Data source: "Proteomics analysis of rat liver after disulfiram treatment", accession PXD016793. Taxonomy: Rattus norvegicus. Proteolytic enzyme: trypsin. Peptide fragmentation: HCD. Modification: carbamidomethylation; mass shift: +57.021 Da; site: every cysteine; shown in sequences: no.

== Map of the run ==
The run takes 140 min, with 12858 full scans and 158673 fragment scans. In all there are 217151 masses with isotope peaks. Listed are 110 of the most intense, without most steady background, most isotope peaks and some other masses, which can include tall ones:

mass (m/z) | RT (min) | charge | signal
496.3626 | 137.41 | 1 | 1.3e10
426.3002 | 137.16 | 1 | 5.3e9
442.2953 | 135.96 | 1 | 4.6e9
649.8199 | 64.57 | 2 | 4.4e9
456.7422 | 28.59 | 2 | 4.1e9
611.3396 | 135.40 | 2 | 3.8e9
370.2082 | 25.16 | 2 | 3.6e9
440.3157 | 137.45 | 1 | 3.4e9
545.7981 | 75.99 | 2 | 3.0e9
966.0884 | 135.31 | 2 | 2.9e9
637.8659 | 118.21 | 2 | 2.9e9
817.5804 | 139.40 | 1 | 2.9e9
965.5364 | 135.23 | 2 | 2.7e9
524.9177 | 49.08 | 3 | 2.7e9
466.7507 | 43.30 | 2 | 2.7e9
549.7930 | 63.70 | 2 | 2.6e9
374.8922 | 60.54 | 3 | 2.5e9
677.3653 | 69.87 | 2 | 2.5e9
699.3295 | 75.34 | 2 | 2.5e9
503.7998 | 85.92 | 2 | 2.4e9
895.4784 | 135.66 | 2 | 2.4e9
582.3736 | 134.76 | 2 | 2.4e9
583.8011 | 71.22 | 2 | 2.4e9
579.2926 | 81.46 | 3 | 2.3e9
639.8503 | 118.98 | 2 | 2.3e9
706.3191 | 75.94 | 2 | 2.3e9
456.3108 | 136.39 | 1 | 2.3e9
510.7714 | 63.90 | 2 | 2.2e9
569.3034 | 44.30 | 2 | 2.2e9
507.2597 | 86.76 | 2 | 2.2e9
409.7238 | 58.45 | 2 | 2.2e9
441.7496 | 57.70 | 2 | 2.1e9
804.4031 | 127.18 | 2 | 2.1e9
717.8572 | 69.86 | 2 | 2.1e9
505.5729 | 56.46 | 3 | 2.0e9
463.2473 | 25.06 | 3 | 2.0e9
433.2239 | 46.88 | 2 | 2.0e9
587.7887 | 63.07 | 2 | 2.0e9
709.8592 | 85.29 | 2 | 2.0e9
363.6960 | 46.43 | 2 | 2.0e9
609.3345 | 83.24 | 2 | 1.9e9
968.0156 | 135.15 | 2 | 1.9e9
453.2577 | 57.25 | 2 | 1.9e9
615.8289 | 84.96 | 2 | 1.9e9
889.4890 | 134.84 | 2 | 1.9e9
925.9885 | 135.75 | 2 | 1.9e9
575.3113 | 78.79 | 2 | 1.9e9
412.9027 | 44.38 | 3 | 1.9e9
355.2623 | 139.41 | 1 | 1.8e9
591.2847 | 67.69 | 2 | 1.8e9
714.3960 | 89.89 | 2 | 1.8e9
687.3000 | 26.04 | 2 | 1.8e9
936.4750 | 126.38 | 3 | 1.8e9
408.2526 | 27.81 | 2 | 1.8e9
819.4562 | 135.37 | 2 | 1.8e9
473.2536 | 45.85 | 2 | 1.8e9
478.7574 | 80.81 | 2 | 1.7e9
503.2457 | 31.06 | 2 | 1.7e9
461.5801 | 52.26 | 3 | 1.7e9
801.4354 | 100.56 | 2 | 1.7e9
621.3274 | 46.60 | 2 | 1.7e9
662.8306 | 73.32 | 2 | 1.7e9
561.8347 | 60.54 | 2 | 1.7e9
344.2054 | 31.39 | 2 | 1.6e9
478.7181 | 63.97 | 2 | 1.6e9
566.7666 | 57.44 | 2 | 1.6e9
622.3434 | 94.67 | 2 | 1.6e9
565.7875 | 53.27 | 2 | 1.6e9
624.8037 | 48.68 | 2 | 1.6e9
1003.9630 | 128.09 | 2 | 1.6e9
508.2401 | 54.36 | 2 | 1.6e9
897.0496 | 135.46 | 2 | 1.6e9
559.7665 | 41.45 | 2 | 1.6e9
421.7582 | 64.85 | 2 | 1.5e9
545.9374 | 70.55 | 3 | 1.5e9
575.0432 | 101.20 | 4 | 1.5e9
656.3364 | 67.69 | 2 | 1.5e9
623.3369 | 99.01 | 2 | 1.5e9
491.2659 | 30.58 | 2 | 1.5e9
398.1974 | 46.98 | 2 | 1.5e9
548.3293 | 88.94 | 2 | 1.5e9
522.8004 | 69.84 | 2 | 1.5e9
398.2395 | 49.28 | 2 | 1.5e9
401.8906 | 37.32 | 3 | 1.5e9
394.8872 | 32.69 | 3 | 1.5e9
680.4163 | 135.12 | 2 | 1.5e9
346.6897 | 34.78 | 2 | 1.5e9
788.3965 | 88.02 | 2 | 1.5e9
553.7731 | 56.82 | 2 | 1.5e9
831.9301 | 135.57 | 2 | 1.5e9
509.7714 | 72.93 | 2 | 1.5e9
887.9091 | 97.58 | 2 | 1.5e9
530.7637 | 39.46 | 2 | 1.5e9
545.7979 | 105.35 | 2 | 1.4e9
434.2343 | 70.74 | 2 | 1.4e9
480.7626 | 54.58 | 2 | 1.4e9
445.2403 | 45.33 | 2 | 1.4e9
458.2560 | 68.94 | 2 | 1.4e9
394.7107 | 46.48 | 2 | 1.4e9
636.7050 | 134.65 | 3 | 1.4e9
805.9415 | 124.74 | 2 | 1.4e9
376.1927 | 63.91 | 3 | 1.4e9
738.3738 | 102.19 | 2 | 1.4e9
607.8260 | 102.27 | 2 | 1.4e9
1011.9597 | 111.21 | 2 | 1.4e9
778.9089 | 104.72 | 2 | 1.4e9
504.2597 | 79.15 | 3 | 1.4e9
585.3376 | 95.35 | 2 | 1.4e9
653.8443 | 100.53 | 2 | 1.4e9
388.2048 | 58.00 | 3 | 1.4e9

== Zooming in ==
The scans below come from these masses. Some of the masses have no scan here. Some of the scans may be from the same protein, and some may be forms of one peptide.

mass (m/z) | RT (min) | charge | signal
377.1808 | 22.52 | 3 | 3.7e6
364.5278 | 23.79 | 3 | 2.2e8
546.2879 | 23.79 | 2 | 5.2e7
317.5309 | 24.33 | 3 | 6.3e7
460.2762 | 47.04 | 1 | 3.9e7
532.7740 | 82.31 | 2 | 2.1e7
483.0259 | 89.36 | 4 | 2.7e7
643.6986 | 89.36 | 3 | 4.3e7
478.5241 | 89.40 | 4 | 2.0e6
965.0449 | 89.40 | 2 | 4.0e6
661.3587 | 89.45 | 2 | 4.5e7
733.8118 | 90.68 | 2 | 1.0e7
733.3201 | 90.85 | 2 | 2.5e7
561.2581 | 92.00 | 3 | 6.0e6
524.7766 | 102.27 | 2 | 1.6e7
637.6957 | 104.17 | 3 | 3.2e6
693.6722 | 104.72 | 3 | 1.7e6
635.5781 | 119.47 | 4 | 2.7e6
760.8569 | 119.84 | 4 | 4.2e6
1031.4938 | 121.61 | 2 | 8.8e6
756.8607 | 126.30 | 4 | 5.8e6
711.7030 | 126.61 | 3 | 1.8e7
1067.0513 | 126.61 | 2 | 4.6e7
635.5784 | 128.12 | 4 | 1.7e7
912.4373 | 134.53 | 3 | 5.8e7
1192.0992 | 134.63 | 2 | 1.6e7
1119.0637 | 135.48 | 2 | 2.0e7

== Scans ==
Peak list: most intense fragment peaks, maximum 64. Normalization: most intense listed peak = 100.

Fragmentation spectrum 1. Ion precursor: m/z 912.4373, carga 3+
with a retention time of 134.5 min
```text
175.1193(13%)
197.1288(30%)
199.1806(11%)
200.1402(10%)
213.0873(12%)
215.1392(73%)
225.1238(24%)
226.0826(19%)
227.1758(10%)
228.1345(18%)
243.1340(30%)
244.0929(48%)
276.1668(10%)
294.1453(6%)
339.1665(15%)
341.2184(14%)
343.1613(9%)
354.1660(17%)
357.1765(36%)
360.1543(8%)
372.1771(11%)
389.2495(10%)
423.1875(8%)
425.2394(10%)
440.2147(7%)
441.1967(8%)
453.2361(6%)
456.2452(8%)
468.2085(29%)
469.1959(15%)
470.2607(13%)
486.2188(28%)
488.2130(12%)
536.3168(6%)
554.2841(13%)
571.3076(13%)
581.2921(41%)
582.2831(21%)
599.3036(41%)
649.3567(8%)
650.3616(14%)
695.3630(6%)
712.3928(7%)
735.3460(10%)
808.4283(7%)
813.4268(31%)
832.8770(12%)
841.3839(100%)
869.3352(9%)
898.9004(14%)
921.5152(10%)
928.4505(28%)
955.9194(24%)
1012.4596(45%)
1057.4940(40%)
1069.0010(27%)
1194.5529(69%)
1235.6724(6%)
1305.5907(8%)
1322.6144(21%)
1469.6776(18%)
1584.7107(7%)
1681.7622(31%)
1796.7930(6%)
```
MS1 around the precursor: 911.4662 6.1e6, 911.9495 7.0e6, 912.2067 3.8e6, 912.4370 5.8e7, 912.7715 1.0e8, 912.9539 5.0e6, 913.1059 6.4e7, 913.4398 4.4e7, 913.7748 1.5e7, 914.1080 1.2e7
Annotation:
- y1, 175.1193
- y2, 276.1668
- y3, 389.2495
- y4, 536.3168
- y5, 650.3616
- y6, 813.4268
- y7, 928.4505
- y8, 1057.4940
- y9, 1194.5529
- y10, 1322.6144
- y11, 1469.6776
- y11^2, 735.3460
- y12, 1584.7107
- y13, 1681.7622
- y13^2, 841.3839
- y14, 1796.7930
- y14^2, 898.9004
- y15^2, 955.9194
- y16^2, 1012.4596
- y17^2, 1069.0010
- b2, 243.1340
- b3, 372.1771
- b4, 486.2188
- b5, 599.3036
- b6, 712.3928
- y10-NH3, 1305.5907
- y13-NH3^2, 832.8770
- b2-H2O, 225.1238
- b3-H2O, 354.1660
- b4-H2O, 468.2085
- b4-NH3, 469.1959
- b5-H2O, 581.2921
- b5-NH3, 582.2831
- b6-NH3, 695.3630
- a2, 215.1392
- a5, 571.3076
- int. LI-CO, 199.1806
- int. NL-CO, 200.1402
- int. DP, 213.0873
- int. EN-H2O, 226.0826
- int. LI, 227.1758
- int. NL, 228.1345
- int. EN, 244.0929
- int. IEN-H2O, 339.1665
- int. NLI, 341.2184
- int. LND, 343.1613
- int. IEN, 357.1765
- int. PDF, 360.1543
- int. LNDP, 440.2147
- int. ILND, 456.2452
- int. IENL, 470.2607
- int. PDFQ, 488.2130
Candidates:
1. EIENLILNDPDFQHEDYNFLTR (confidence 99%)

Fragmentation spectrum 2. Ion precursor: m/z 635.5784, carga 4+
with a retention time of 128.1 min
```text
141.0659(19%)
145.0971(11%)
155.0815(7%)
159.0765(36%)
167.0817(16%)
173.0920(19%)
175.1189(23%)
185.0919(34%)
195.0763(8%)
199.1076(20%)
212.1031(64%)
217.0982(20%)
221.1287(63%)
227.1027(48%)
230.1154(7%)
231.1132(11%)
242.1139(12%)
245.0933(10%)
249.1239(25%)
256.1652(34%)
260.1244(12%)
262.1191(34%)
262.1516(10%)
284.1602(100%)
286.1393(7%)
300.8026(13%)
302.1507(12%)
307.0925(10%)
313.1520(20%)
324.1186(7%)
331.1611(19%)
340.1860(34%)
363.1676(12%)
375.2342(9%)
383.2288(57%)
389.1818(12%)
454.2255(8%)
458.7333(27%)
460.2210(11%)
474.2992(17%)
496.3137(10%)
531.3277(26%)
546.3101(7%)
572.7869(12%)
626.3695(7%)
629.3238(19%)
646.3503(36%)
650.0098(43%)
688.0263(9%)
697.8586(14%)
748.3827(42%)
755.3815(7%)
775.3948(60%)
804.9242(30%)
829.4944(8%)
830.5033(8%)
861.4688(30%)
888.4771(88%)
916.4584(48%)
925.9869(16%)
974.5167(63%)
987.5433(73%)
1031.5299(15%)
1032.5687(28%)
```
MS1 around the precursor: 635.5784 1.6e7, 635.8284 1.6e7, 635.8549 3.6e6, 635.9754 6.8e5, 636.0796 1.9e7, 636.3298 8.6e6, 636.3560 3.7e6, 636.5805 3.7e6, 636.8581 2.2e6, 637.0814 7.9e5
Annotation:
- y1, 175.1189
- y4, 546.3101
- y8, 916.4584
- y8^2, 458.7333
- y10^2, 572.7869
- y11^2, 629.3238
- y12^2, 697.8586
- y13^2, 748.3827
- y14^2, 804.9242
- y15^2, 861.4688
- y16^2, 925.9869
- y17^2, 974.5167
- y17^3, 650.0098
- y18^2, 1031.5299
- y18^3, 688.0263
- b2, 159.0765
- b3, 230.1154
- b4, 331.1611
- y6-NH3, 755.3815
- b2-H2O, 141.0659
- b3-H2O, 212.1031
- b4-H2O, 313.1520
- b5-H2O, 460.2210
- int. GSP, 242.1139
- int. SAT, 260.1244
- int. LDG, 286.1393
- int. PEL, 340.1860
- int. TFN, 363.1676
- int. NPEL, 454.2255
Candidates:
1. ASATFNPELITHILDGSPENTRR (confidence 99%)

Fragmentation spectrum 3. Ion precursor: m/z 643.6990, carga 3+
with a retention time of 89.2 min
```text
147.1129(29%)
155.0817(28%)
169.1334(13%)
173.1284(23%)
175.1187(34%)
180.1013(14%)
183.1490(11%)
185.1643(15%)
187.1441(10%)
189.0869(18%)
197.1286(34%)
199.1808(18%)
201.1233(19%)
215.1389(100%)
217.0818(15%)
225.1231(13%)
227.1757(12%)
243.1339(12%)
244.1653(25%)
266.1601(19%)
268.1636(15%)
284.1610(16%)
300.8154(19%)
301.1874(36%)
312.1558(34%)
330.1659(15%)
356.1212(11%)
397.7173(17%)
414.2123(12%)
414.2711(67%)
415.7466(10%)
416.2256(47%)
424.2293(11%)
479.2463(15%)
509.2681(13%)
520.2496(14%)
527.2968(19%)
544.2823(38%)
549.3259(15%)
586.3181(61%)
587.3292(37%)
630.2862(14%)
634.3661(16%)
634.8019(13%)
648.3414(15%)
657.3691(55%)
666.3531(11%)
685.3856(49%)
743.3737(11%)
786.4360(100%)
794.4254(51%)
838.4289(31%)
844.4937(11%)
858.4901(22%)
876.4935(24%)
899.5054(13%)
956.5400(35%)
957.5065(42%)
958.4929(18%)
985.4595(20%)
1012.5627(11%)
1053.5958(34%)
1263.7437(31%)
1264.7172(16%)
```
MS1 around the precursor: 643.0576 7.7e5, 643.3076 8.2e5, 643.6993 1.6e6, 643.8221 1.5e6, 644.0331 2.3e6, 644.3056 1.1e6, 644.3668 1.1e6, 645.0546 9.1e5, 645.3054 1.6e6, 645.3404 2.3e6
Annotation:
- y1, 147.1129
- y2, 244.1653
- y3, 301.1874
- y4, 414.2711
- y6, 586.3181
- y7, 685.3856
- y8, 786.4360
- y10, 956.5400
- y11, 1053.5958
- y11^2, 527.2968
- y13, 1263.7437
- b2, 243.1339
- b6, 666.3531
- b8, 876.4935
- y3-NH3, 284.1610
- b2-H2O, 225.1231
- b5-H2O, 520.2496
- b6-H2O, 648.3414
- b8-H2O, 858.4901
- b10-H2O, 1012.5627
- a2, 215.1389
- int. PG, 155.0817
- int. TV-CO, 173.1284
- int. TV, 201.1233
- int. HK, 266.1601
- int. LPG, 268.1636
- int. GTHK, 424.2293
Candidates:
1. EIGTHKPLPGITVGDIGPK (confidence 99%)

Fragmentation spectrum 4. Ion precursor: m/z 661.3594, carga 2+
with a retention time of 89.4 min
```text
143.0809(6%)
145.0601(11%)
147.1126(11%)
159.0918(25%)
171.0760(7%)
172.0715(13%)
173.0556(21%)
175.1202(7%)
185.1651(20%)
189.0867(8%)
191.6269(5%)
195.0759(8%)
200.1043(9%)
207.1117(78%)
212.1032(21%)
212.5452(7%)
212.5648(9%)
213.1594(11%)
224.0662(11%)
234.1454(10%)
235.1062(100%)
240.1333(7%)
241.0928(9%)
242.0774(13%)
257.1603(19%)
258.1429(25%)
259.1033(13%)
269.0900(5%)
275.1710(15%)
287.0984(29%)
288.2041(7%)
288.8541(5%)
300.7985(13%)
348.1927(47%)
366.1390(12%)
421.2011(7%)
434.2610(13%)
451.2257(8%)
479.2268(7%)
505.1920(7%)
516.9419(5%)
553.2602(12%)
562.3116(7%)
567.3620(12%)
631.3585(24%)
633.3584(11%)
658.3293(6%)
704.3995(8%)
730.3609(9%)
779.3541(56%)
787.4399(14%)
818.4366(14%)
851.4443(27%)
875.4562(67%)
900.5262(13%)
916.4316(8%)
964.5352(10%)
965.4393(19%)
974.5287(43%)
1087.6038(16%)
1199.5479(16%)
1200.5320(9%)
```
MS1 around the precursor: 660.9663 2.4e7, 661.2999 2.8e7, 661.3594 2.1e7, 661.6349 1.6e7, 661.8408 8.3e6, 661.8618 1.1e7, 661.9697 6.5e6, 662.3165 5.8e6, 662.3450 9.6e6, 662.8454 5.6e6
Annotation:
- y1, 147.1126
- y2, 234.1454
- y4, 434.2610
- y5, 562.3116
- y6, 633.3584
- y7, 704.3995
- y8, 818.4366
- y9, 875.4562
- y10, 974.5287
- y11, 1087.6038
- b2, 235.1062
- b3, 348.1927
- a2, 207.1117
- int. AA, 143.0809
- int. GN, 172.0715
- int. LV-CO, 185.1651
- int. AQ, 200.1043
- int. LV, 213.1594
Candidates:
1. SFLVGNAAQSLSK (confidence 99%)

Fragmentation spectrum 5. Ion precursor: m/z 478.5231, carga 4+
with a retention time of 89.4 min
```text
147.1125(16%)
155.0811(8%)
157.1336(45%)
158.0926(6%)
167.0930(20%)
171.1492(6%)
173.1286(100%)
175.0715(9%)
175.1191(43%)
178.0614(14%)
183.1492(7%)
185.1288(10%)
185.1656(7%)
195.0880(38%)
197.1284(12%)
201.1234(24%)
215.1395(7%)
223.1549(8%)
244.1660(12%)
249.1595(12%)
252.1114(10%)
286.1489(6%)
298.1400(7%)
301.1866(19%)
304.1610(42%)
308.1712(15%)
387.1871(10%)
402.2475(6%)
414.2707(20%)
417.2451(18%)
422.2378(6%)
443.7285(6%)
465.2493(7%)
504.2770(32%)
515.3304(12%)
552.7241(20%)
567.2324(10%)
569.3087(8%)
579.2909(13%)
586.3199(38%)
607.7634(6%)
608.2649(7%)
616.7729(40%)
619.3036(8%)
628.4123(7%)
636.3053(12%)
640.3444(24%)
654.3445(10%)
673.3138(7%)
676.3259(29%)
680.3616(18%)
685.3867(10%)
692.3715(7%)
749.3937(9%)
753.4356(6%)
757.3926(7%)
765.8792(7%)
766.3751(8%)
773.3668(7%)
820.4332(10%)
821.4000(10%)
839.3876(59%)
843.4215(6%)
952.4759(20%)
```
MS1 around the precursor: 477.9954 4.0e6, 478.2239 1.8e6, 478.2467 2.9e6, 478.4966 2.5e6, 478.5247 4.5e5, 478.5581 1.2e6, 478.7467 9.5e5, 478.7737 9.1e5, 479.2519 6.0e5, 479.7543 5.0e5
Annotation:
- y1, 147.1125
- y2, 244.1660
- y3, 301.1866
- y4, 414.2707
- y6, 586.3199
- y7, 685.3867
- a2, 197.1284
Candidates:
1. (pyro)-EIGTHKPLPGITVGDIGPK (confidence 35%)

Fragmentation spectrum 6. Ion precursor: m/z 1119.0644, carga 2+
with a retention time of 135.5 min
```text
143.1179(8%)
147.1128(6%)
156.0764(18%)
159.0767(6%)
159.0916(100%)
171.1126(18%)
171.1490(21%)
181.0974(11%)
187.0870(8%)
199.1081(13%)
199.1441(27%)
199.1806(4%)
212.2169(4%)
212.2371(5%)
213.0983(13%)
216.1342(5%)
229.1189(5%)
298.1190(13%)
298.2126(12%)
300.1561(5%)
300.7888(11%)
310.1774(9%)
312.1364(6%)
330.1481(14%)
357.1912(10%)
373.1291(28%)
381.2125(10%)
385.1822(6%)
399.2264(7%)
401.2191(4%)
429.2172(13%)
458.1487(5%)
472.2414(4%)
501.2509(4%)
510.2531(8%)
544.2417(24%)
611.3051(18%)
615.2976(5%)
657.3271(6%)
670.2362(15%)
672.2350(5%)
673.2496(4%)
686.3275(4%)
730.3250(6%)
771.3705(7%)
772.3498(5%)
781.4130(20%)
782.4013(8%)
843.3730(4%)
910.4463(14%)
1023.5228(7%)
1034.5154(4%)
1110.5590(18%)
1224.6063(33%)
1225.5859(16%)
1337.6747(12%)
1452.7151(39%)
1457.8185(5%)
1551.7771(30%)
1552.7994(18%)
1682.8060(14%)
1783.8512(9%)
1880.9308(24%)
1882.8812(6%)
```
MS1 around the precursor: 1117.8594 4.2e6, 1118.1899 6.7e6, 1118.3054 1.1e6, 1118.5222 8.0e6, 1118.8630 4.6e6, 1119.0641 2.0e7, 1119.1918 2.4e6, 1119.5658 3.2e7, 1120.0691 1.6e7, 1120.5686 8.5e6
Annotation:
- y1, 147.1128
- y2, 310.1774
- y3, 381.2125
- y4, 510.2531
- y5, 611.3051
- y7, 781.4130
- y8, 910.4463
- y9, 1023.5228
- y10, 1110.5590
- y11, 1224.6063
- y12, 1337.6747
- y13, 1452.7151
- y14, 1551.7771
- y15, 1682.8060
- y16, 1783.8512
- y17, 1880.9308
- b2, 171.1126
- b3, 357.1912
- b6, 686.3275
- a2, 143.1179
- int. PT-H2O, 181.0974
- int. PT, 199.1081
- int. DI, 229.1189
- int. LEG, 300.1561
- int. PTM-H2O, 312.1364
- int. PTM, 330.1481
- int. WPT, 385.1822
- int. PTMV, 429.2172
- int. PTMVD, 544.2417
- int. PTMVDI, 657.3271
- Imm-W, 159.0916
Candidates:
1. AVWPTMVDINSLEGLTEAYK (confidence 99%)

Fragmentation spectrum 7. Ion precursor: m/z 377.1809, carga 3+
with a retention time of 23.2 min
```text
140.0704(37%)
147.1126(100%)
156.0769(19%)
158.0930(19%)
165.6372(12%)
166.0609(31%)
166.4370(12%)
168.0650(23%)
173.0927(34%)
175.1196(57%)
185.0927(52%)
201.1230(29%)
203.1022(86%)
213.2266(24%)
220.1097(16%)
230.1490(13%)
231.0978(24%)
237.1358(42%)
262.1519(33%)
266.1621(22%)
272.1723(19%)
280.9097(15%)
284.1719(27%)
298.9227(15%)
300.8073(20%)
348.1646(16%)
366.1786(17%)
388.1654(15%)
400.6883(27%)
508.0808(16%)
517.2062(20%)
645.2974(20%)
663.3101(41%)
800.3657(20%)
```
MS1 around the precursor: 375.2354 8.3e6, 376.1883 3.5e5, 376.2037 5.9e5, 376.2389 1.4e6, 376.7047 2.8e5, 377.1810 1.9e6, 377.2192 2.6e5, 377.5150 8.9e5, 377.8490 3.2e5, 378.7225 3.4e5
Annotation:
- y1, 147.1126
- y2, 284.1719
- y5, 663.3101
- y6, 800.3657
- y6^2, 400.6883
- b2, 231.0978
- y2-H2O, 266.1621
- y5-H2O, 645.2974
- a2, 203.1022
- int. EVH-H2O, 348.1646
- int. EVH, 366.1786
- int. HESY, 517.2062
Candidates:
1. TEVHESYHK (confidence 99%)

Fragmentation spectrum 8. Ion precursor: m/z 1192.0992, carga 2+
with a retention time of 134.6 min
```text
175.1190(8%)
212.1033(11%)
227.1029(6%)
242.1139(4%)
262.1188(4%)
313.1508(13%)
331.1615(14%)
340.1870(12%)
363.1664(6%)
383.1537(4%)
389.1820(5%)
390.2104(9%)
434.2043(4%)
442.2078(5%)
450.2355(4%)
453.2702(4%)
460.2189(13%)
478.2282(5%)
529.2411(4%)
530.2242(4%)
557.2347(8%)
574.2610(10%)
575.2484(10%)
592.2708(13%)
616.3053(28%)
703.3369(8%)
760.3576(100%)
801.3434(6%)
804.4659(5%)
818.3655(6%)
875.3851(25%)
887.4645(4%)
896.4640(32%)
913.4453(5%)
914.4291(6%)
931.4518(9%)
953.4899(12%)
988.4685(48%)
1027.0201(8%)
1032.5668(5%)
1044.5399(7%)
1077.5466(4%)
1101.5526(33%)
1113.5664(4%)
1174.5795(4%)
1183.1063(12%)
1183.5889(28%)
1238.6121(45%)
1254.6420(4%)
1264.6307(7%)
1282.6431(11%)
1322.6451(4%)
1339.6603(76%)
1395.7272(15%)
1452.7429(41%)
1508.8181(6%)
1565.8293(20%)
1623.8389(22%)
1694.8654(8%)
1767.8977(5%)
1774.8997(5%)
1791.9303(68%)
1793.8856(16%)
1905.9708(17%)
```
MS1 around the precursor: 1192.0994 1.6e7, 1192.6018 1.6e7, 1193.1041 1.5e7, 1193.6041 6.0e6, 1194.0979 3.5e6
Against scan 2, this peptide measures about 156.10 Da lighter. Shared peaks include that scan's b4 and y1. Moved by the same mass, divided by the ion's charge: that scan's y4 to 390.2104 (y3 here), y8 to 760.3576 (y7 here), y17^2 to 896.4640 (y16^2 here), y18^2 to 953.4899 (y17^2 here).
Annotation:
- y1, 175.1190
- y3, 390.2104
- y5, 616.3053
- y6, 703.3369
- y7, 760.3576
- y8, 875.3851
- y9, 988.4685
- y10, 1101.5526
- y11, 1238.6121
- y12, 1339.6603
- y13, 1452.7429
- y14, 1565.8293
- y15, 1694.8654
- y16, 1791.9303
- y16^2, 896.4640
- y17, 1905.9708
- y17^2, 953.4899
- y18^2, 1027.0201
- y19^2, 1077.5466
- b4, 331.1615
- b5, 478.2282
- b6, 592.2708
- b8, 818.3655
- b9, 931.4518
- b10, 1044.5399
- b12, 1282.6431
- b13, 1395.7272
- b14, 1508.8181
- b15, 1623.8389
- b17, 1767.8977
- y12-NH3, 1322.6451
- y16-NH3, 1774.8997
- y16-H2O^2, 887.4645
- b3-H2O, 212.1033
- b4-H2O, 313.1508
- b5-H2O, 460.2189
- b6-H2O, 574.2610
- b6-NH3, 575.2484
- b8-NH3, 801.3434
- b9-H2O, 913.4453
- b9-NH3, 914.4291
- b12-H2O, 1264.6307
- a5, 450.2355
- a12, 1254.6420
- precursor-NH3^2, 1183.5889
- int. PE, 227.1029
- int. GSP, 242.1139
- int. FN, 262.1188
- int. PEL, 340.1870
- int. TFN, 363.1664
- int. ATFN, 434.2043
- int. PELI, 453.2702
Candidates:
1. ASATFNPELITHILDGSPENTR (confidence 99%)

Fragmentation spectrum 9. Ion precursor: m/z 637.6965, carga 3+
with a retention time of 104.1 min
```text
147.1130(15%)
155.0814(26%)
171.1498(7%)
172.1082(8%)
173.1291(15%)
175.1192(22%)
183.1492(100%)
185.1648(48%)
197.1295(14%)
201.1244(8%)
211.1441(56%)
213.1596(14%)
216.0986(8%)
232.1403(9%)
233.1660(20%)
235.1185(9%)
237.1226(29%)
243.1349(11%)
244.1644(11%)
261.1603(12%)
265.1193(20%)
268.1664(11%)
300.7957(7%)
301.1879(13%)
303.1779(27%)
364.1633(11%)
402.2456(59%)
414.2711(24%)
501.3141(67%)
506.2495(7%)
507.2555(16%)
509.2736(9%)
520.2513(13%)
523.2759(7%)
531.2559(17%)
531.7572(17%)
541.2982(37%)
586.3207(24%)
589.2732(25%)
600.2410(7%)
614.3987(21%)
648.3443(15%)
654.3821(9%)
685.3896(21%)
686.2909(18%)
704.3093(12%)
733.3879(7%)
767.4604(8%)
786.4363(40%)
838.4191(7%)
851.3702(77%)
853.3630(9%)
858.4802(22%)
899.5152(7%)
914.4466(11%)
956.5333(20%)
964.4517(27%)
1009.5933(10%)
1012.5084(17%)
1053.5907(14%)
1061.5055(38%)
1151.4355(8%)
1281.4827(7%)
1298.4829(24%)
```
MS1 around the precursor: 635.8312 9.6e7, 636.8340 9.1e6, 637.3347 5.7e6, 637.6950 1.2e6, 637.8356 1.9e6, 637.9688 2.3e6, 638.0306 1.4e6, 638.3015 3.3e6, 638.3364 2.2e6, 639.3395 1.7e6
Annotation:
- y1, 147.1130
- y2, 244.1644
- y3, 301.1879
- y4, 414.2711
- y6, 586.3207
- y7, 685.3896
- y8, 786.4363
- y9, 899.5152
- y10, 956.5333
- y11, 1053.5907
- b5, 520.2513
- b6, 648.3443
- b8, 858.4802
- b13-H2O^2, 654.3821
- a2, 197.1295
- int. LPG, 268.1664
Candidates:
1. (pyro)-EIGTHKPLPGITVGDIGPK (confidence 35%)

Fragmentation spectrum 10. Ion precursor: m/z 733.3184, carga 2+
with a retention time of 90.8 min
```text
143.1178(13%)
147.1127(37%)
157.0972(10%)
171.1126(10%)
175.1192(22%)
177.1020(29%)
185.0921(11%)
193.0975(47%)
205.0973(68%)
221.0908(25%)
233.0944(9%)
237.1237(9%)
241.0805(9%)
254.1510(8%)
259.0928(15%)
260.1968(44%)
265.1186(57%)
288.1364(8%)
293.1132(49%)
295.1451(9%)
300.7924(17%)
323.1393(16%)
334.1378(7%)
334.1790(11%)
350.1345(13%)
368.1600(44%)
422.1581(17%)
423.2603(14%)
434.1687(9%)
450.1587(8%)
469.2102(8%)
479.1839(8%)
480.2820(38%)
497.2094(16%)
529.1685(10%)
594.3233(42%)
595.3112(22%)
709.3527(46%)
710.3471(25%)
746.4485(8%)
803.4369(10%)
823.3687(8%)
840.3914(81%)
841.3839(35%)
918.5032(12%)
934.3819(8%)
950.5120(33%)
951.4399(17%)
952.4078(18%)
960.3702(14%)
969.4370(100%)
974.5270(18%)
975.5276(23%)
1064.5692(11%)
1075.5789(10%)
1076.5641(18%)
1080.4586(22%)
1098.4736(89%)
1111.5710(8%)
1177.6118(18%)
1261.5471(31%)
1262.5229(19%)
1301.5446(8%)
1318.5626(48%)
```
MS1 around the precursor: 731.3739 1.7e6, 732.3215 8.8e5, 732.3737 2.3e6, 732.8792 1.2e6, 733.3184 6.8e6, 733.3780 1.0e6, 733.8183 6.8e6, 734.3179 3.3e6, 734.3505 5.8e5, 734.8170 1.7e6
Annotation:
- y1, 147.1127
- y2, 260.1968
- y3, 423.2603
- y4, 480.2820
- y5, 594.3233
- y6, 709.3527
- y7, 840.3914
- y8, 969.4370
- y9, 1098.4736
- y10, 1261.5471
- y11, 1318.5626
- b2, 205.0973
- b3, 368.1600
- y7-NH3, 823.3687
- y8-NH3, 952.4078
- y9-H2O, 1080.4586
- y11-NH3, 1301.5446
- a2, 177.1020
- int. GY-CO, 193.0975
- int. GY, 221.0908
- int. EE-H2O, 241.0805
- int. EE, 259.0928
- int. YE-CO, 265.1186
- int. YE, 293.1132
- int. GYL, 334.1790
- int. GYE, 350.1345
- int. YEE, 422.1581
- int. DNGY, 450.1587
Candidates:
1. FGYEEMDNGYLK (confidence 99%)

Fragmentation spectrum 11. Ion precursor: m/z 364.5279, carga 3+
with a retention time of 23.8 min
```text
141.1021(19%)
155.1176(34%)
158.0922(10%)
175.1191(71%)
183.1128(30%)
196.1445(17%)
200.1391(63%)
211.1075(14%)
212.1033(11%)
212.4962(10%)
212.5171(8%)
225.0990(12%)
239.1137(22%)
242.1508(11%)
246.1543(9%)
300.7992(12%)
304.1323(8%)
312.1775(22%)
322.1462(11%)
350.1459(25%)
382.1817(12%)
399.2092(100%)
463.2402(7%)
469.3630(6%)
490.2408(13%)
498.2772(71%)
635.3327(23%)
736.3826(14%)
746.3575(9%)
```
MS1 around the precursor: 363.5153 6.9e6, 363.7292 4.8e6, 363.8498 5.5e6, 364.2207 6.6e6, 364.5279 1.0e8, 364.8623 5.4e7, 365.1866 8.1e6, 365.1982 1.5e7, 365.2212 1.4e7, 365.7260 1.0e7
Annotation:
- y1, 175.1191
- y2, 312.1775
- y3, 399.2092
- y4, 498.2772
- y5, 635.3327
- y6, 736.3826
- y1-NH3, 158.0922
- y3-NH3, 382.1817
- b2-NH3, 211.1075
- a2, 200.1391
- int. SH, 225.0990
- int. TH, 239.1137
- int. LQ, 242.1508
Candidates:
1. NLQTHVSHR (confidence 99%)

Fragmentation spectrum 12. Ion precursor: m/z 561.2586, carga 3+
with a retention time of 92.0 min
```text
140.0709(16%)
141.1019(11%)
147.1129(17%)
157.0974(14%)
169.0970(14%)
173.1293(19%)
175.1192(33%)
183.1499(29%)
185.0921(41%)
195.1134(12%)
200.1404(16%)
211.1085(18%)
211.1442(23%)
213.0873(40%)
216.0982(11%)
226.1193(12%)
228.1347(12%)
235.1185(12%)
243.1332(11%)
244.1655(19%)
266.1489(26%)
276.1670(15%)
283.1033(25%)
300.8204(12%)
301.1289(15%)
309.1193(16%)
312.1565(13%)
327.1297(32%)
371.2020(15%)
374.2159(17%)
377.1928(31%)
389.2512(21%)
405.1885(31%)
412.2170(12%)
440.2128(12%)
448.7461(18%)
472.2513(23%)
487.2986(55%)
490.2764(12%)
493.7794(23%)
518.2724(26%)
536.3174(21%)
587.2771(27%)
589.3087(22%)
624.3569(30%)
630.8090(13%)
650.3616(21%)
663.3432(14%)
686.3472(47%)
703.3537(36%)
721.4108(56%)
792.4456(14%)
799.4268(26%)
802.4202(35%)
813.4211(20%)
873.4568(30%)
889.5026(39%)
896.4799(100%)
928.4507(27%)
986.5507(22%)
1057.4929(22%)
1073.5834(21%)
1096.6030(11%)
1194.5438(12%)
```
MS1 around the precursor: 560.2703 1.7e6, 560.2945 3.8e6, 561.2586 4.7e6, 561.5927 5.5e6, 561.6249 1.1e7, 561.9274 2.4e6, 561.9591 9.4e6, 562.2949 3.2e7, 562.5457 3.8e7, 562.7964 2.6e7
Relative to scan 1, this peptide measures about 1053.54 Da lighter. Shared peaks include scan 1's y2, y3, y4, y5, y6, y7, y8 and y9.
Annotation:
- y1, 175.1192
- y2, 276.1670
- y3, 389.2512
- y4, 536.3174
- y5, 650.3616
- y6, 813.4211
- y7, 928.4507
- y8, 1057.4929
- y9, 1194.5438
- b2, 213.0873
- a2, 185.0921
Candidates:
1. PDFQHEDYNFLTR (confidence 99%)

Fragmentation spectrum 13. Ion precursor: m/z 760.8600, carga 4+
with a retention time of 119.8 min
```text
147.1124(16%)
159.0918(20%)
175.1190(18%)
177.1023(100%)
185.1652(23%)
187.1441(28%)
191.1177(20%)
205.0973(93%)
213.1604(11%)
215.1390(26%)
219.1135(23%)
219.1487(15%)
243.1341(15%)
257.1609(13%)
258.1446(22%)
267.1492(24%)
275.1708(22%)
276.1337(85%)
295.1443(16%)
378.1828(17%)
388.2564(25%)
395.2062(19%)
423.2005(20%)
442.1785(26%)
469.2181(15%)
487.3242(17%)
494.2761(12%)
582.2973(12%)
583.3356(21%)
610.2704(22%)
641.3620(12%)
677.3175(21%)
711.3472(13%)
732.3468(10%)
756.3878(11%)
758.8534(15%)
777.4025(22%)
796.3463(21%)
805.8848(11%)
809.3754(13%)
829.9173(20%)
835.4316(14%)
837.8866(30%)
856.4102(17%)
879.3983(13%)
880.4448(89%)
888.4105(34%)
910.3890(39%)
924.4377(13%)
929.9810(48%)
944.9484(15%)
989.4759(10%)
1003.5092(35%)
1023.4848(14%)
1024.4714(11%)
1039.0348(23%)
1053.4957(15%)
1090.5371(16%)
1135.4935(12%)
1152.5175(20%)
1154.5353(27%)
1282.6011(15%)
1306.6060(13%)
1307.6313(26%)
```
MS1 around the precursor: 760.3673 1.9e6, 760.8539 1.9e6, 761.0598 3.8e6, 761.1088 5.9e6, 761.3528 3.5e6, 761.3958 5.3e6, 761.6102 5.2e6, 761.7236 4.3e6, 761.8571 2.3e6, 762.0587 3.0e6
Annotation:
- y1, 175.1190
- y5, 583.3356
- y7, 777.4025
- y8, 924.4377
- y9, 1053.4957
- y10, 1154.5353
- y11, 1282.6011
- y12^2, 677.3175
- y13^2, 758.8534
- y14^2, 809.3754
- y15^2, 837.8866
- y16^2, 888.4105
- y17^2, 944.9484
- b2, 295.1443
- b3, 442.1785
- b5, 610.2704
- b6, 796.3463
- b7, 910.3890
- b8, 1023.4848
- b9, 1152.5175
- y10-CH4SO, 1090.5371
- y15-CH4SO^2, 805.8848
- y16-CH4SO^2, 856.4102
- y16-H2O^2, 879.3983
- b3-CH4SO, 378.1828
- b6-CH4SO, 732.3468
- b9-NH3, 1135.4935
- a2, 267.1492
- int. PAWN, 469.2181
- int. PAWNLE, 711.3472
- Imm-W, 159.0918
Candidates:
1. FFM(ox)PAWNLEITGTYAQTEM(ox)GHGTHLR (confidence 99%)

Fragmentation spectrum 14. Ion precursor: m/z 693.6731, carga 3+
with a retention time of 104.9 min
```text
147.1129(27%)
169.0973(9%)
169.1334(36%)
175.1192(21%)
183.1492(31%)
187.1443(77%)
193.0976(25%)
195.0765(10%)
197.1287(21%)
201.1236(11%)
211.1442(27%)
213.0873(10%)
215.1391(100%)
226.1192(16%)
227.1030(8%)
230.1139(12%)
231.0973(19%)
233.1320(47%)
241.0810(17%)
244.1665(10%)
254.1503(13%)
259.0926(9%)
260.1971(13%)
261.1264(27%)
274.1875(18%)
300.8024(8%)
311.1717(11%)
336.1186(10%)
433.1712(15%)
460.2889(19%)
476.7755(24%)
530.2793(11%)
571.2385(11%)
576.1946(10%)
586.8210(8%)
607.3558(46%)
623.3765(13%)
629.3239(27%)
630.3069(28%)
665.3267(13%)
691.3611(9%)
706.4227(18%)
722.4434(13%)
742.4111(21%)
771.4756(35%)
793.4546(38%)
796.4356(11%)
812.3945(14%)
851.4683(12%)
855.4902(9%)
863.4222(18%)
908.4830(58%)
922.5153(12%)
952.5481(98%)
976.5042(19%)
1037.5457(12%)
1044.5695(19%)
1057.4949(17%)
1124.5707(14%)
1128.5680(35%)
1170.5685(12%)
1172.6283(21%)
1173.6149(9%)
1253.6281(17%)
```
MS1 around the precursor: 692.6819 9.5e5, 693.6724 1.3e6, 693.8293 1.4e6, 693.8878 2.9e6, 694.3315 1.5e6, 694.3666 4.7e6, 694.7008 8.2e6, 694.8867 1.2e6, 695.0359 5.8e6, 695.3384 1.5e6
Annotation:
- y1, 147.1129
- y8, 1057.4949
- y9, 1170.5685
- b5, 571.2385
Candidates:
1. QSEPEPQILDFQTQQYK (confidence 90%)
Probably mixed in: M(ox)LTQPLKESDAEVYSIIK/3 at m/z 694.37, with y2 260.1971, b2 261.1264, y5 623.3765, y6 722.4434, y9 1037.5457, y11 1253.6281

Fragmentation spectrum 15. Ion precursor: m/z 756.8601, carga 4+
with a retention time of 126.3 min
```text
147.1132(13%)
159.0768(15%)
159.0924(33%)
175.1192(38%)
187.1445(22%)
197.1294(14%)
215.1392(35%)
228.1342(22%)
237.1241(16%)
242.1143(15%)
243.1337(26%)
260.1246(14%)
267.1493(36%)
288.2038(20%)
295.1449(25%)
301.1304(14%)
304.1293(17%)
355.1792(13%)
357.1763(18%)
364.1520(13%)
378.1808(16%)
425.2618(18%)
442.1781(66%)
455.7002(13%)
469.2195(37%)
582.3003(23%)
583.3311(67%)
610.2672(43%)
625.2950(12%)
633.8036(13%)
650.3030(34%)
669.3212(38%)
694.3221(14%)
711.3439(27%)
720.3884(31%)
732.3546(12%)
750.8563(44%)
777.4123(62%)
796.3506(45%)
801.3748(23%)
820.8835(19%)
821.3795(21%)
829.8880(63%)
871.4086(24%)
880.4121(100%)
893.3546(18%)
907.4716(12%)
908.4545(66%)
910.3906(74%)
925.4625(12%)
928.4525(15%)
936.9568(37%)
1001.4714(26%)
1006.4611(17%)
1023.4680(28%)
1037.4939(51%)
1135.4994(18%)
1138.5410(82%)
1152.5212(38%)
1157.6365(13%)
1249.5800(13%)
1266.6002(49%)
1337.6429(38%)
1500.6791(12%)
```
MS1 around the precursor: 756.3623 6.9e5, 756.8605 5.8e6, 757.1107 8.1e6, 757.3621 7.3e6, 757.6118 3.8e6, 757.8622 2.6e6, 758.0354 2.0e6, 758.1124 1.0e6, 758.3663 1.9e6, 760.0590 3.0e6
Compared with scan 13, this peptide measures about 16.00 Da lighter. Shared peaks include scan 13's b5, b6, b7, b8, b9, y1, y5 and y7. Shifted by that mass, divided by the ion's charge: scan 13's y8 to 908.4545, y9 to 1037.4939, y10 to 1138.5410, y11 to 1266.6002, y12^2 to 669.3212.
Annotation:
- y1, 175.1192
- y2, 288.2038
- y3, 425.2618
- y5, 583.3311
- y6, 720.3884
- y7, 777.4123
- y8, 908.4545
- y9, 1037.4939
- y10, 1138.5410
- y11, 1266.6002
- y11^2, 633.8036
- y12, 1337.6429
- y12^2, 669.3212
- y13, 1500.6791
- y13^2, 750.8563
- y14^2, 801.3748
- y15^2, 829.8880
- y16^2, 880.4121
- y17^2, 936.9568
- y18^2, 1001.4714
- b2, 295.1449
- b3, 442.1781
- b5, 610.2672
- b6, 796.3506
- b7, 910.3906
- b8, 1023.4680
- b9, 1152.5212
- y11-NH3, 1249.5800
- y11-NH3^2, 625.2950
- y15-H2O^2, 820.8835
- y15-NH3^2, 821.3795
- y16-H2O^2, 871.4086
- y17-NH3^2, 928.4525
- b3-CH4SO, 378.1808
- b6-CH4SO, 732.3546
- b7-NH3, 893.3546
- b8-NH3, 1006.4611
- b9-NH3, 1135.4994
- a2, 267.1493
- int. TG, 159.0768
- int. IT-CO, 187.1445
- int. IT-H2O, 197.1294
- int. IT, 215.1392
- int. NL, 228.1342
- int. TGT-H2O, 242.1143
- int. LE, 243.1337
- int. TGT, 260.1246
- int. WN, 301.1304
- int. PAW, 355.1792
- int. NLE, 357.1763
- int. PAWN, 469.2195
- int. PAWNL, 582.3003
- int. PAWNLE, 711.3439
- Imm-W, 159.0924
Candidates:
1. FFM(ox)PAWNLEITGTYAQTEMGHGTHLR (confidence 99%)

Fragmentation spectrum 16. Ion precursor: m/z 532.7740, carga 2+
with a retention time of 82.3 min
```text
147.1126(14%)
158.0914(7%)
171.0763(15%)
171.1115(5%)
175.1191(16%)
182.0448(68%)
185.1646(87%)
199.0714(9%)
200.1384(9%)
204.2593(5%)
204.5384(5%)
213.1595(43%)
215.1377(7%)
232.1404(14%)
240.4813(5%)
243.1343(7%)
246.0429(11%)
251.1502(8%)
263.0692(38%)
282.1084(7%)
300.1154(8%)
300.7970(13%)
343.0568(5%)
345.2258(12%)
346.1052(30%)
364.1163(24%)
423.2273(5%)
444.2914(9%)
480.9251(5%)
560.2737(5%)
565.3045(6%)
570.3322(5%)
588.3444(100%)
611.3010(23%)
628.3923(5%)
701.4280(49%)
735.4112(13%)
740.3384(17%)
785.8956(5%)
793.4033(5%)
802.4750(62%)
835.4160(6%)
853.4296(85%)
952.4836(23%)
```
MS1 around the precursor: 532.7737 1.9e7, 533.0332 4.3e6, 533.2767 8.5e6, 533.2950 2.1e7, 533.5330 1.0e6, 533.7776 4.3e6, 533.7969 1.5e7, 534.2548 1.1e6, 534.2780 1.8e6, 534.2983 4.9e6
Annotation:
- y1, 175.1191
- y2, 232.1404
- y3, 345.2258
- y4, 444.2914
- y6, 588.3444
- y7, 701.4280
- y8, 802.4750
- b2, 263.0692
- b3, 364.1163
- y1-NH3, 158.0914
- y6-H2O, 570.3322
- b2-CH4SO, 199.0714
- b3-CH4SO, 300.1154
- b3-H2O, 346.1052
- int. LG, 171.1115
- int. VL-CO, 185.1646
- int. VL, 213.1595
- int. TL, 215.1377
Candidates:
1. DM(ox)TLGSVLGR (confidence 99%)

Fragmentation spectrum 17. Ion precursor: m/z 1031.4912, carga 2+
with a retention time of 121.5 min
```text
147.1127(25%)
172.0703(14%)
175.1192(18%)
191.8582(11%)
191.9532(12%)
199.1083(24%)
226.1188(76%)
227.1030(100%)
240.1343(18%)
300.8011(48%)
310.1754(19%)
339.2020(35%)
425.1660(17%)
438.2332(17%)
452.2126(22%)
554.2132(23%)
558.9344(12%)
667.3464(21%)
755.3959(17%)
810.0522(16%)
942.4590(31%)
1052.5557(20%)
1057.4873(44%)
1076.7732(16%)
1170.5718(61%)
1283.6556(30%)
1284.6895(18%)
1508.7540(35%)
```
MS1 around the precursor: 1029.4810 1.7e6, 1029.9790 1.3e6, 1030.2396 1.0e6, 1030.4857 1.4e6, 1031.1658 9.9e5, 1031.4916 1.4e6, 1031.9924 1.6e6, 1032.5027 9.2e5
Relative to scan 14, the neutral mass is about 17.03 Da lighter. The peaks in common include that scan's y1, y8 and y9. Moved by the same mass: that scan's b5 to 554.2132.
Annotation:
- y1, 147.1127
- y2, 310.1754
- y3, 438.2332
- y5, 667.3464
- y7, 942.4590
- y8, 1057.4873
- y9, 1170.5718
- y10, 1283.6556
- y12, 1508.7540
- b4, 425.1660
- b5, 554.2132
- int. EP-CO, 199.1083
- int. PQ, 226.1188
- int. EP, 227.1030
- int. PQI, 339.2020
- int. PEPQ, 452.2126
Candidates:
1. (pyro)-QSEPEPQILDFQTQQYK (confidence 99%)

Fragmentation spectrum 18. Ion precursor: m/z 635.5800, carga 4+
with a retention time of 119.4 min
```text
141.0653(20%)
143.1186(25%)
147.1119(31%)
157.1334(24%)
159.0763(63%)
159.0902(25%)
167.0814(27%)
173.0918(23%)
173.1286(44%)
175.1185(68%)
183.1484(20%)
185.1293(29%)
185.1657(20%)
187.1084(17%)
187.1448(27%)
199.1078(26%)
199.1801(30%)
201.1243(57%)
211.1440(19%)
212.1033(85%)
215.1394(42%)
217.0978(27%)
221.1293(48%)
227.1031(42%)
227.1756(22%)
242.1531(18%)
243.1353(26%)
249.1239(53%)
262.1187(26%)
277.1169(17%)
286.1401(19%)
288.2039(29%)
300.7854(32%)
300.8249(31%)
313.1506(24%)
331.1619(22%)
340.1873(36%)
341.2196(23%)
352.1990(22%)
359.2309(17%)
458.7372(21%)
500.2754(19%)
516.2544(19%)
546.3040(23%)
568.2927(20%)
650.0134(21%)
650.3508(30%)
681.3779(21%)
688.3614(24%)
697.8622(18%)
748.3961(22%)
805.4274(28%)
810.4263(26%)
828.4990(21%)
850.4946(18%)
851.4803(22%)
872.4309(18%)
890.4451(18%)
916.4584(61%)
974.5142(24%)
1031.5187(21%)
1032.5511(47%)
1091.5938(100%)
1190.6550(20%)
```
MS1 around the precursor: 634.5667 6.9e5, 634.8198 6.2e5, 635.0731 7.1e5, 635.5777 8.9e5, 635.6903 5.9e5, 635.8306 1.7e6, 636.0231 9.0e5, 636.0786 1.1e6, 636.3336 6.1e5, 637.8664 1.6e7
The same precursor as scan 2, but 9 min earlier. Recurring here: scan 2's y1, y4, y8, y8^2, y12^2, y13^2, y17^2 and y17^3.
Annotation:
- y1, 175.1185
- y4, 546.3040
- y8, 916.4584
- y8^2, 458.7372
- y9^2, 516.2544
- y12^2, 697.8622
- y13^2, 748.3961
- y17^2, 974.5142
- y17^3, 650.0134
- b2, 159.0763
- b4, 331.1619
- b2-H2O, 141.0653
- b3-H2O, 212.1033
- b4-H2O, 313.1506
- int. LDG, 286.1401
- int. PEL, 340.1873
- int. ITH, 352.1990
- y17^3 M+1, 650.3508
Candidates:
1. ASATFNPELITHILDGSPENTRR (confidence 90%)

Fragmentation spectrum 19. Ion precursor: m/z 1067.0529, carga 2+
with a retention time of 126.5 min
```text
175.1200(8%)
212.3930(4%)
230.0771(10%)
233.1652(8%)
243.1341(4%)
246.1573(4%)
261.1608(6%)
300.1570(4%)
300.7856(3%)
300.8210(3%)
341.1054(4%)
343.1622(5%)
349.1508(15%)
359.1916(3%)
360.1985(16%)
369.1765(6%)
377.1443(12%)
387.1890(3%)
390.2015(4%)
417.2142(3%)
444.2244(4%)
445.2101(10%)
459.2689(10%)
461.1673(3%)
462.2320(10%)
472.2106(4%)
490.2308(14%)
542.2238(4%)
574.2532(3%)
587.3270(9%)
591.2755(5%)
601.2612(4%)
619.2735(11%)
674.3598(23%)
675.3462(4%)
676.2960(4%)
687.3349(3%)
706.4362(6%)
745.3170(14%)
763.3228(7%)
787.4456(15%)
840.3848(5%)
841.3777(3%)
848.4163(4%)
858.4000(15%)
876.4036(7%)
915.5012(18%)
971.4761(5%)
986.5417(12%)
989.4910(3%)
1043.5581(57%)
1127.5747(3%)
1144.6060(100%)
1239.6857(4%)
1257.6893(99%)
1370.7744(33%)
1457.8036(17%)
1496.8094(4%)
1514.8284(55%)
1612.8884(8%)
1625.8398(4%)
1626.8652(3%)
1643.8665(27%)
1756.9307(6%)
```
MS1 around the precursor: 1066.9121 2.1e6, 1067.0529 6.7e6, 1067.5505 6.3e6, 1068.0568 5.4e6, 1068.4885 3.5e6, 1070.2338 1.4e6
Annotation:
- y1, 175.1200
- y2, 246.1573
- y3, 360.1985
- y4, 459.2689
- y5, 587.3270
- y6, 674.3598
- y7, 787.4456
- y8, 915.5012
- y9, 986.5417
- y10, 1043.5581
- y11, 1144.6060
- y12, 1257.6893
- y13, 1370.7744
- y14, 1457.8036
- y15, 1514.8284
- y16, 1643.8665
- y17, 1756.9307
- b3, 230.0771
- b4, 377.1443
- b5, 490.2308
- b6, 619.2735
- b7, 676.2960
- b8, 763.3228
- b9, 876.4036
- b10, 989.4910
- y11-NH3, 1127.5747
- y12-H2O, 1239.6857
- y15-H2O, 1496.8094
- y16-H2O, 1625.8398
- y16-NH3, 1626.8652
- b5-H2O, 472.2106
- b6-H2O, 601.2612
- b8-H2O, 745.3170
- b9-H2O, 858.4000
- b10-H2O, 971.4761
- a4, 349.1508
- a5, 462.2320
- a6, 591.2755
- a9, 848.4163
- int. FL-CO, 233.1652
- int. LE, 243.1341
- int. FL, 261.1608
- int. LEG, 300.1570
- int. LEGS, 387.1890
- int. FLE, 390.2015
Candidates:
1. GGDFLEGSIITGAQLSQVNAR (confidence 99%)

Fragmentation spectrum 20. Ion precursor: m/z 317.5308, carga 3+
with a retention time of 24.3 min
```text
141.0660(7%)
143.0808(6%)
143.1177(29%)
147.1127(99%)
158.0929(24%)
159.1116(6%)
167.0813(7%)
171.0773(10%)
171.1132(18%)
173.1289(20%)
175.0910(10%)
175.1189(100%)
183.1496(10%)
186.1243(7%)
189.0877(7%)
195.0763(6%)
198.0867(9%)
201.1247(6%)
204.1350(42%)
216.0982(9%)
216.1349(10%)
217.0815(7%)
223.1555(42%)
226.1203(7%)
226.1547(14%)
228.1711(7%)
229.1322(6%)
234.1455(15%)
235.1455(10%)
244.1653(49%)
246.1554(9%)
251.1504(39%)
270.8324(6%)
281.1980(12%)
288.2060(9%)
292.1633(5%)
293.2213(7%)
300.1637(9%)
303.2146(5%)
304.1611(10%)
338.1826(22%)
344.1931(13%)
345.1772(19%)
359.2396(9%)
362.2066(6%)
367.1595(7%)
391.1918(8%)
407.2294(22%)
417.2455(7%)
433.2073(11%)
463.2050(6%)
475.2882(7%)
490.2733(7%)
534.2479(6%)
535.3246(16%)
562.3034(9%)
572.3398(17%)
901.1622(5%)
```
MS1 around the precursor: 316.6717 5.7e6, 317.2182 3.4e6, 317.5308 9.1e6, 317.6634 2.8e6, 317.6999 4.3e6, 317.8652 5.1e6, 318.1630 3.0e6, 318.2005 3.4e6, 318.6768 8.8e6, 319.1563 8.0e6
Annotation:
- y1, 147.1127
- y2, 234.1455
- y3, 362.2066
- y4, 475.2882
- y5, 572.3398
- b2, 251.1504
- y2-H2O, 216.1349
- y3-H2O, 344.1931
- y3-NH3, 345.1772
- a2, 223.1555
Candidates:
1. HLKPLQSK (confidence 99%)

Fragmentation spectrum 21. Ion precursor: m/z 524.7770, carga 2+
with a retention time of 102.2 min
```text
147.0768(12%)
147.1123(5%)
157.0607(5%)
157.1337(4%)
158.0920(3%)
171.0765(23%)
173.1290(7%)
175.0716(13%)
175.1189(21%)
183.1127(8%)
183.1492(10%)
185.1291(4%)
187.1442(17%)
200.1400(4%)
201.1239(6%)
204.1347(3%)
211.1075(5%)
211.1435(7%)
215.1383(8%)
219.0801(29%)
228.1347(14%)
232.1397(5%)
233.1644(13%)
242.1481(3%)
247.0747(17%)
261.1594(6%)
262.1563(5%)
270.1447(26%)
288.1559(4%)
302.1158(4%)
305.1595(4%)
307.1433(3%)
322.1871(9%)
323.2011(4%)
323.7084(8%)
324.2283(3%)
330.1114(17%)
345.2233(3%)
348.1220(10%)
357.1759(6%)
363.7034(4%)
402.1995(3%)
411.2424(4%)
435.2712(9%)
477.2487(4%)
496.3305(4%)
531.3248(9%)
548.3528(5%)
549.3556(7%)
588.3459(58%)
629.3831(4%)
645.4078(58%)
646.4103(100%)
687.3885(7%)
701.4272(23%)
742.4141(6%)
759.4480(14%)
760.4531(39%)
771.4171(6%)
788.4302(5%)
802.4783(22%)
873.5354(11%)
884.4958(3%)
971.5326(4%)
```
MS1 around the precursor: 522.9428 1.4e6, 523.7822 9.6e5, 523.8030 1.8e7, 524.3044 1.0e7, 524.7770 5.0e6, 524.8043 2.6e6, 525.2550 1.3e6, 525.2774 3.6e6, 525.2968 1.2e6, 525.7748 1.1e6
Relative to scan 16, the neutral mass is about 15.99 Da lighter. The peaks in common include that scan's y1, y2, y3, y6, y7 and y8. Shifted by that mass: that scan's b2 to 247.0747, b3 to 348.1220.
Annotation:
- y1, 175.1189
- y2, 232.1397
- y3, 345.2233
- y5, 531.3248
- y6, 588.3459
- y7, 701.4272
- y8, 802.4783
- b2, 247.0747
- b3, 348.1220
- y1-NH3, 158.0920
- b3-H2O, 330.1114
- a2, 219.0801
Candidates:
1. DMTLGSVLGR (confidence 99%)

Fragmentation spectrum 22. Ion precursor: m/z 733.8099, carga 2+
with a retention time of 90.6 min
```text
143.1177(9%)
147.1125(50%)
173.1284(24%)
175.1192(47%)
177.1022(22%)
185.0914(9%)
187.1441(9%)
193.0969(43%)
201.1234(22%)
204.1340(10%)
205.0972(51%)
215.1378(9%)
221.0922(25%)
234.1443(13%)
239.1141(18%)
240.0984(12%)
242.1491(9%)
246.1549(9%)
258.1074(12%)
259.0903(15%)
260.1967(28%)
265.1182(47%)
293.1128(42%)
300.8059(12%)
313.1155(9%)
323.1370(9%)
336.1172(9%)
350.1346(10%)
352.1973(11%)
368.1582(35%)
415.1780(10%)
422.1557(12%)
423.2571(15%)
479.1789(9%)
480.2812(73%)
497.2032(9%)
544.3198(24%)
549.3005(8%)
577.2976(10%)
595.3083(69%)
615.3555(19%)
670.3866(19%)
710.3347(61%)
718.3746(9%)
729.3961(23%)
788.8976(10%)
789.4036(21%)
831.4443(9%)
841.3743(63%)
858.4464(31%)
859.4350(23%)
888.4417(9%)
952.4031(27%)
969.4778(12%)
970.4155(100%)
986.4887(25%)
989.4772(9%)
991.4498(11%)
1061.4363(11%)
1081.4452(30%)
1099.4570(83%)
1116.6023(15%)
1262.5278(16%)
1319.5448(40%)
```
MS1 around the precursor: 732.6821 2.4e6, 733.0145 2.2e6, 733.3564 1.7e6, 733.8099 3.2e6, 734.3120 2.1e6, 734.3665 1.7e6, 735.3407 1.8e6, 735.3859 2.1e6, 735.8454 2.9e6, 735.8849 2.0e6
Relative to scan 10, the neutral mass is about 0.98 Da heavier. Shared peaks include that scan's b2, b3, y1, y2, y3 and y4. Moved by the same mass: that scan's y5 to 595.3083, y6 to 710.3347, y7 to 841.3743, y8 to 970.4155, y9 to 1099.4570.
Annotation:
- y1, 147.1125
- y2, 260.1967
- y3, 423.2571
- y4, 480.2812
- y5, 595.3083
- y6, 710.3347
- y7, 841.3743
- y8, 970.4155
- y9, 1099.4570
- y10, 1262.5278
- y11, 1319.5448
- b2, 205.0972
- b3, 368.1582
- b4, 497.2032
- y8-H2O, 952.4031
- y9-H2O, 1081.4452
- a2, 177.1022
- int. GY-CO, 193.0969
- int. GY, 221.0922
- int. EE, 259.0903
- int. YE-CO, 265.1182
- int. YE, 293.1128
- int. N(deam)GY, 336.1172
- int. GYE, 350.1346
- int. YEE, 422.1557
- int. GYEE, 479.1789
Candidates:
1. FGYEEMDN(deam)GYLK (confidence 99%)

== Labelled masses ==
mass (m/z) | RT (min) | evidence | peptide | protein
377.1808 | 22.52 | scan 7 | TEVHESYHK | Acox1
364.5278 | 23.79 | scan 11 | NLQTHVSHR | Acox1
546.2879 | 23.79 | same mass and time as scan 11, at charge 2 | NLQTHVSHR | Acox1
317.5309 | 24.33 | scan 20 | HLKPLQSK | Acox1
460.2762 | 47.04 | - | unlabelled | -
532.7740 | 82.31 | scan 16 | DM(ox)TLGSVLGR | Acox1
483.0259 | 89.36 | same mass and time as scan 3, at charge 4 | EIGTHKPLPGITVGDIGPK | Acox1
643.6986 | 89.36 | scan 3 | EIGTHKPLPGITVGDIGPK | Acox1
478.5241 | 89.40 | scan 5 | (pyro)-EIGTHKPLPGITVGDIGPK (only a guess) | Acox1, if the peptide is right
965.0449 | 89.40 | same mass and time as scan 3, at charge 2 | EIGTHKPLPGITVGDIGPK | Acox1
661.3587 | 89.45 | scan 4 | SFLVGNAAQSLSK | Acox1
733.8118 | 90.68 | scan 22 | FGYEEMDN(deam)GYLK | Acox1
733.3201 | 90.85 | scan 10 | FGYEEMDNGYLK | Acox1
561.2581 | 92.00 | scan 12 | PDFQHEDYNFLTR | Acox1
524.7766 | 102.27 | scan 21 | DMTLGSVLGR | Acox1
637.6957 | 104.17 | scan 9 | (pyro)-EIGTHKPLPGITVGDIGPK (only a guess) | Acox1, if the peptide is right
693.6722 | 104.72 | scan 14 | QSEPEPQILDFQTQQYK | Acox1
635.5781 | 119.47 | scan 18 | ASATFNPELITHILDGSPENTRR | Acox1
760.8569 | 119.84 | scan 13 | FFM(ox)PAWNLEITGTYAQTEM(ox)GHGTHLR | a variant or close relative of Acox1
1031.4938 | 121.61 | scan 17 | (pyro)-QSEPEPQILDFQTQQYK | Acox1
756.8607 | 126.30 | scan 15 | FFM(ox)PAWNLEITGTYAQTEMGHGTHLR | a variant or close relative of Acox1
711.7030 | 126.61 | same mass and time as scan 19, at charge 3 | GGDFLEGSIITGAQLSQVNAR | Acox1
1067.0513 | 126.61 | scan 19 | GGDFLEGSIITGAQLSQVNAR | Acox1
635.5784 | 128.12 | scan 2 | ASATFNPELITHILDGSPENTRR | Acox1
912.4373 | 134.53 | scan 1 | EIENLILNDPDFQHEDYNFLTR | Acox1
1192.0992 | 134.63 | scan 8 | ASATFNPELITHILDGSPENTR | Acox1
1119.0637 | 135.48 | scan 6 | AVWPTMVDINSLEGLTEAYK | Acox1

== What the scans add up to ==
- Scans 1, 2, 3, 4, 6, 7, 8, 10, 11, 12, 13, 14, 15, 16, 17, 18, 19, 20, 21 and 22: 15 peptides of Peroxisomal acyl-coenzyme A oxidase 1 (Acox1, P07872) or of its close relatives. Scans 5 and 9 may belong here too.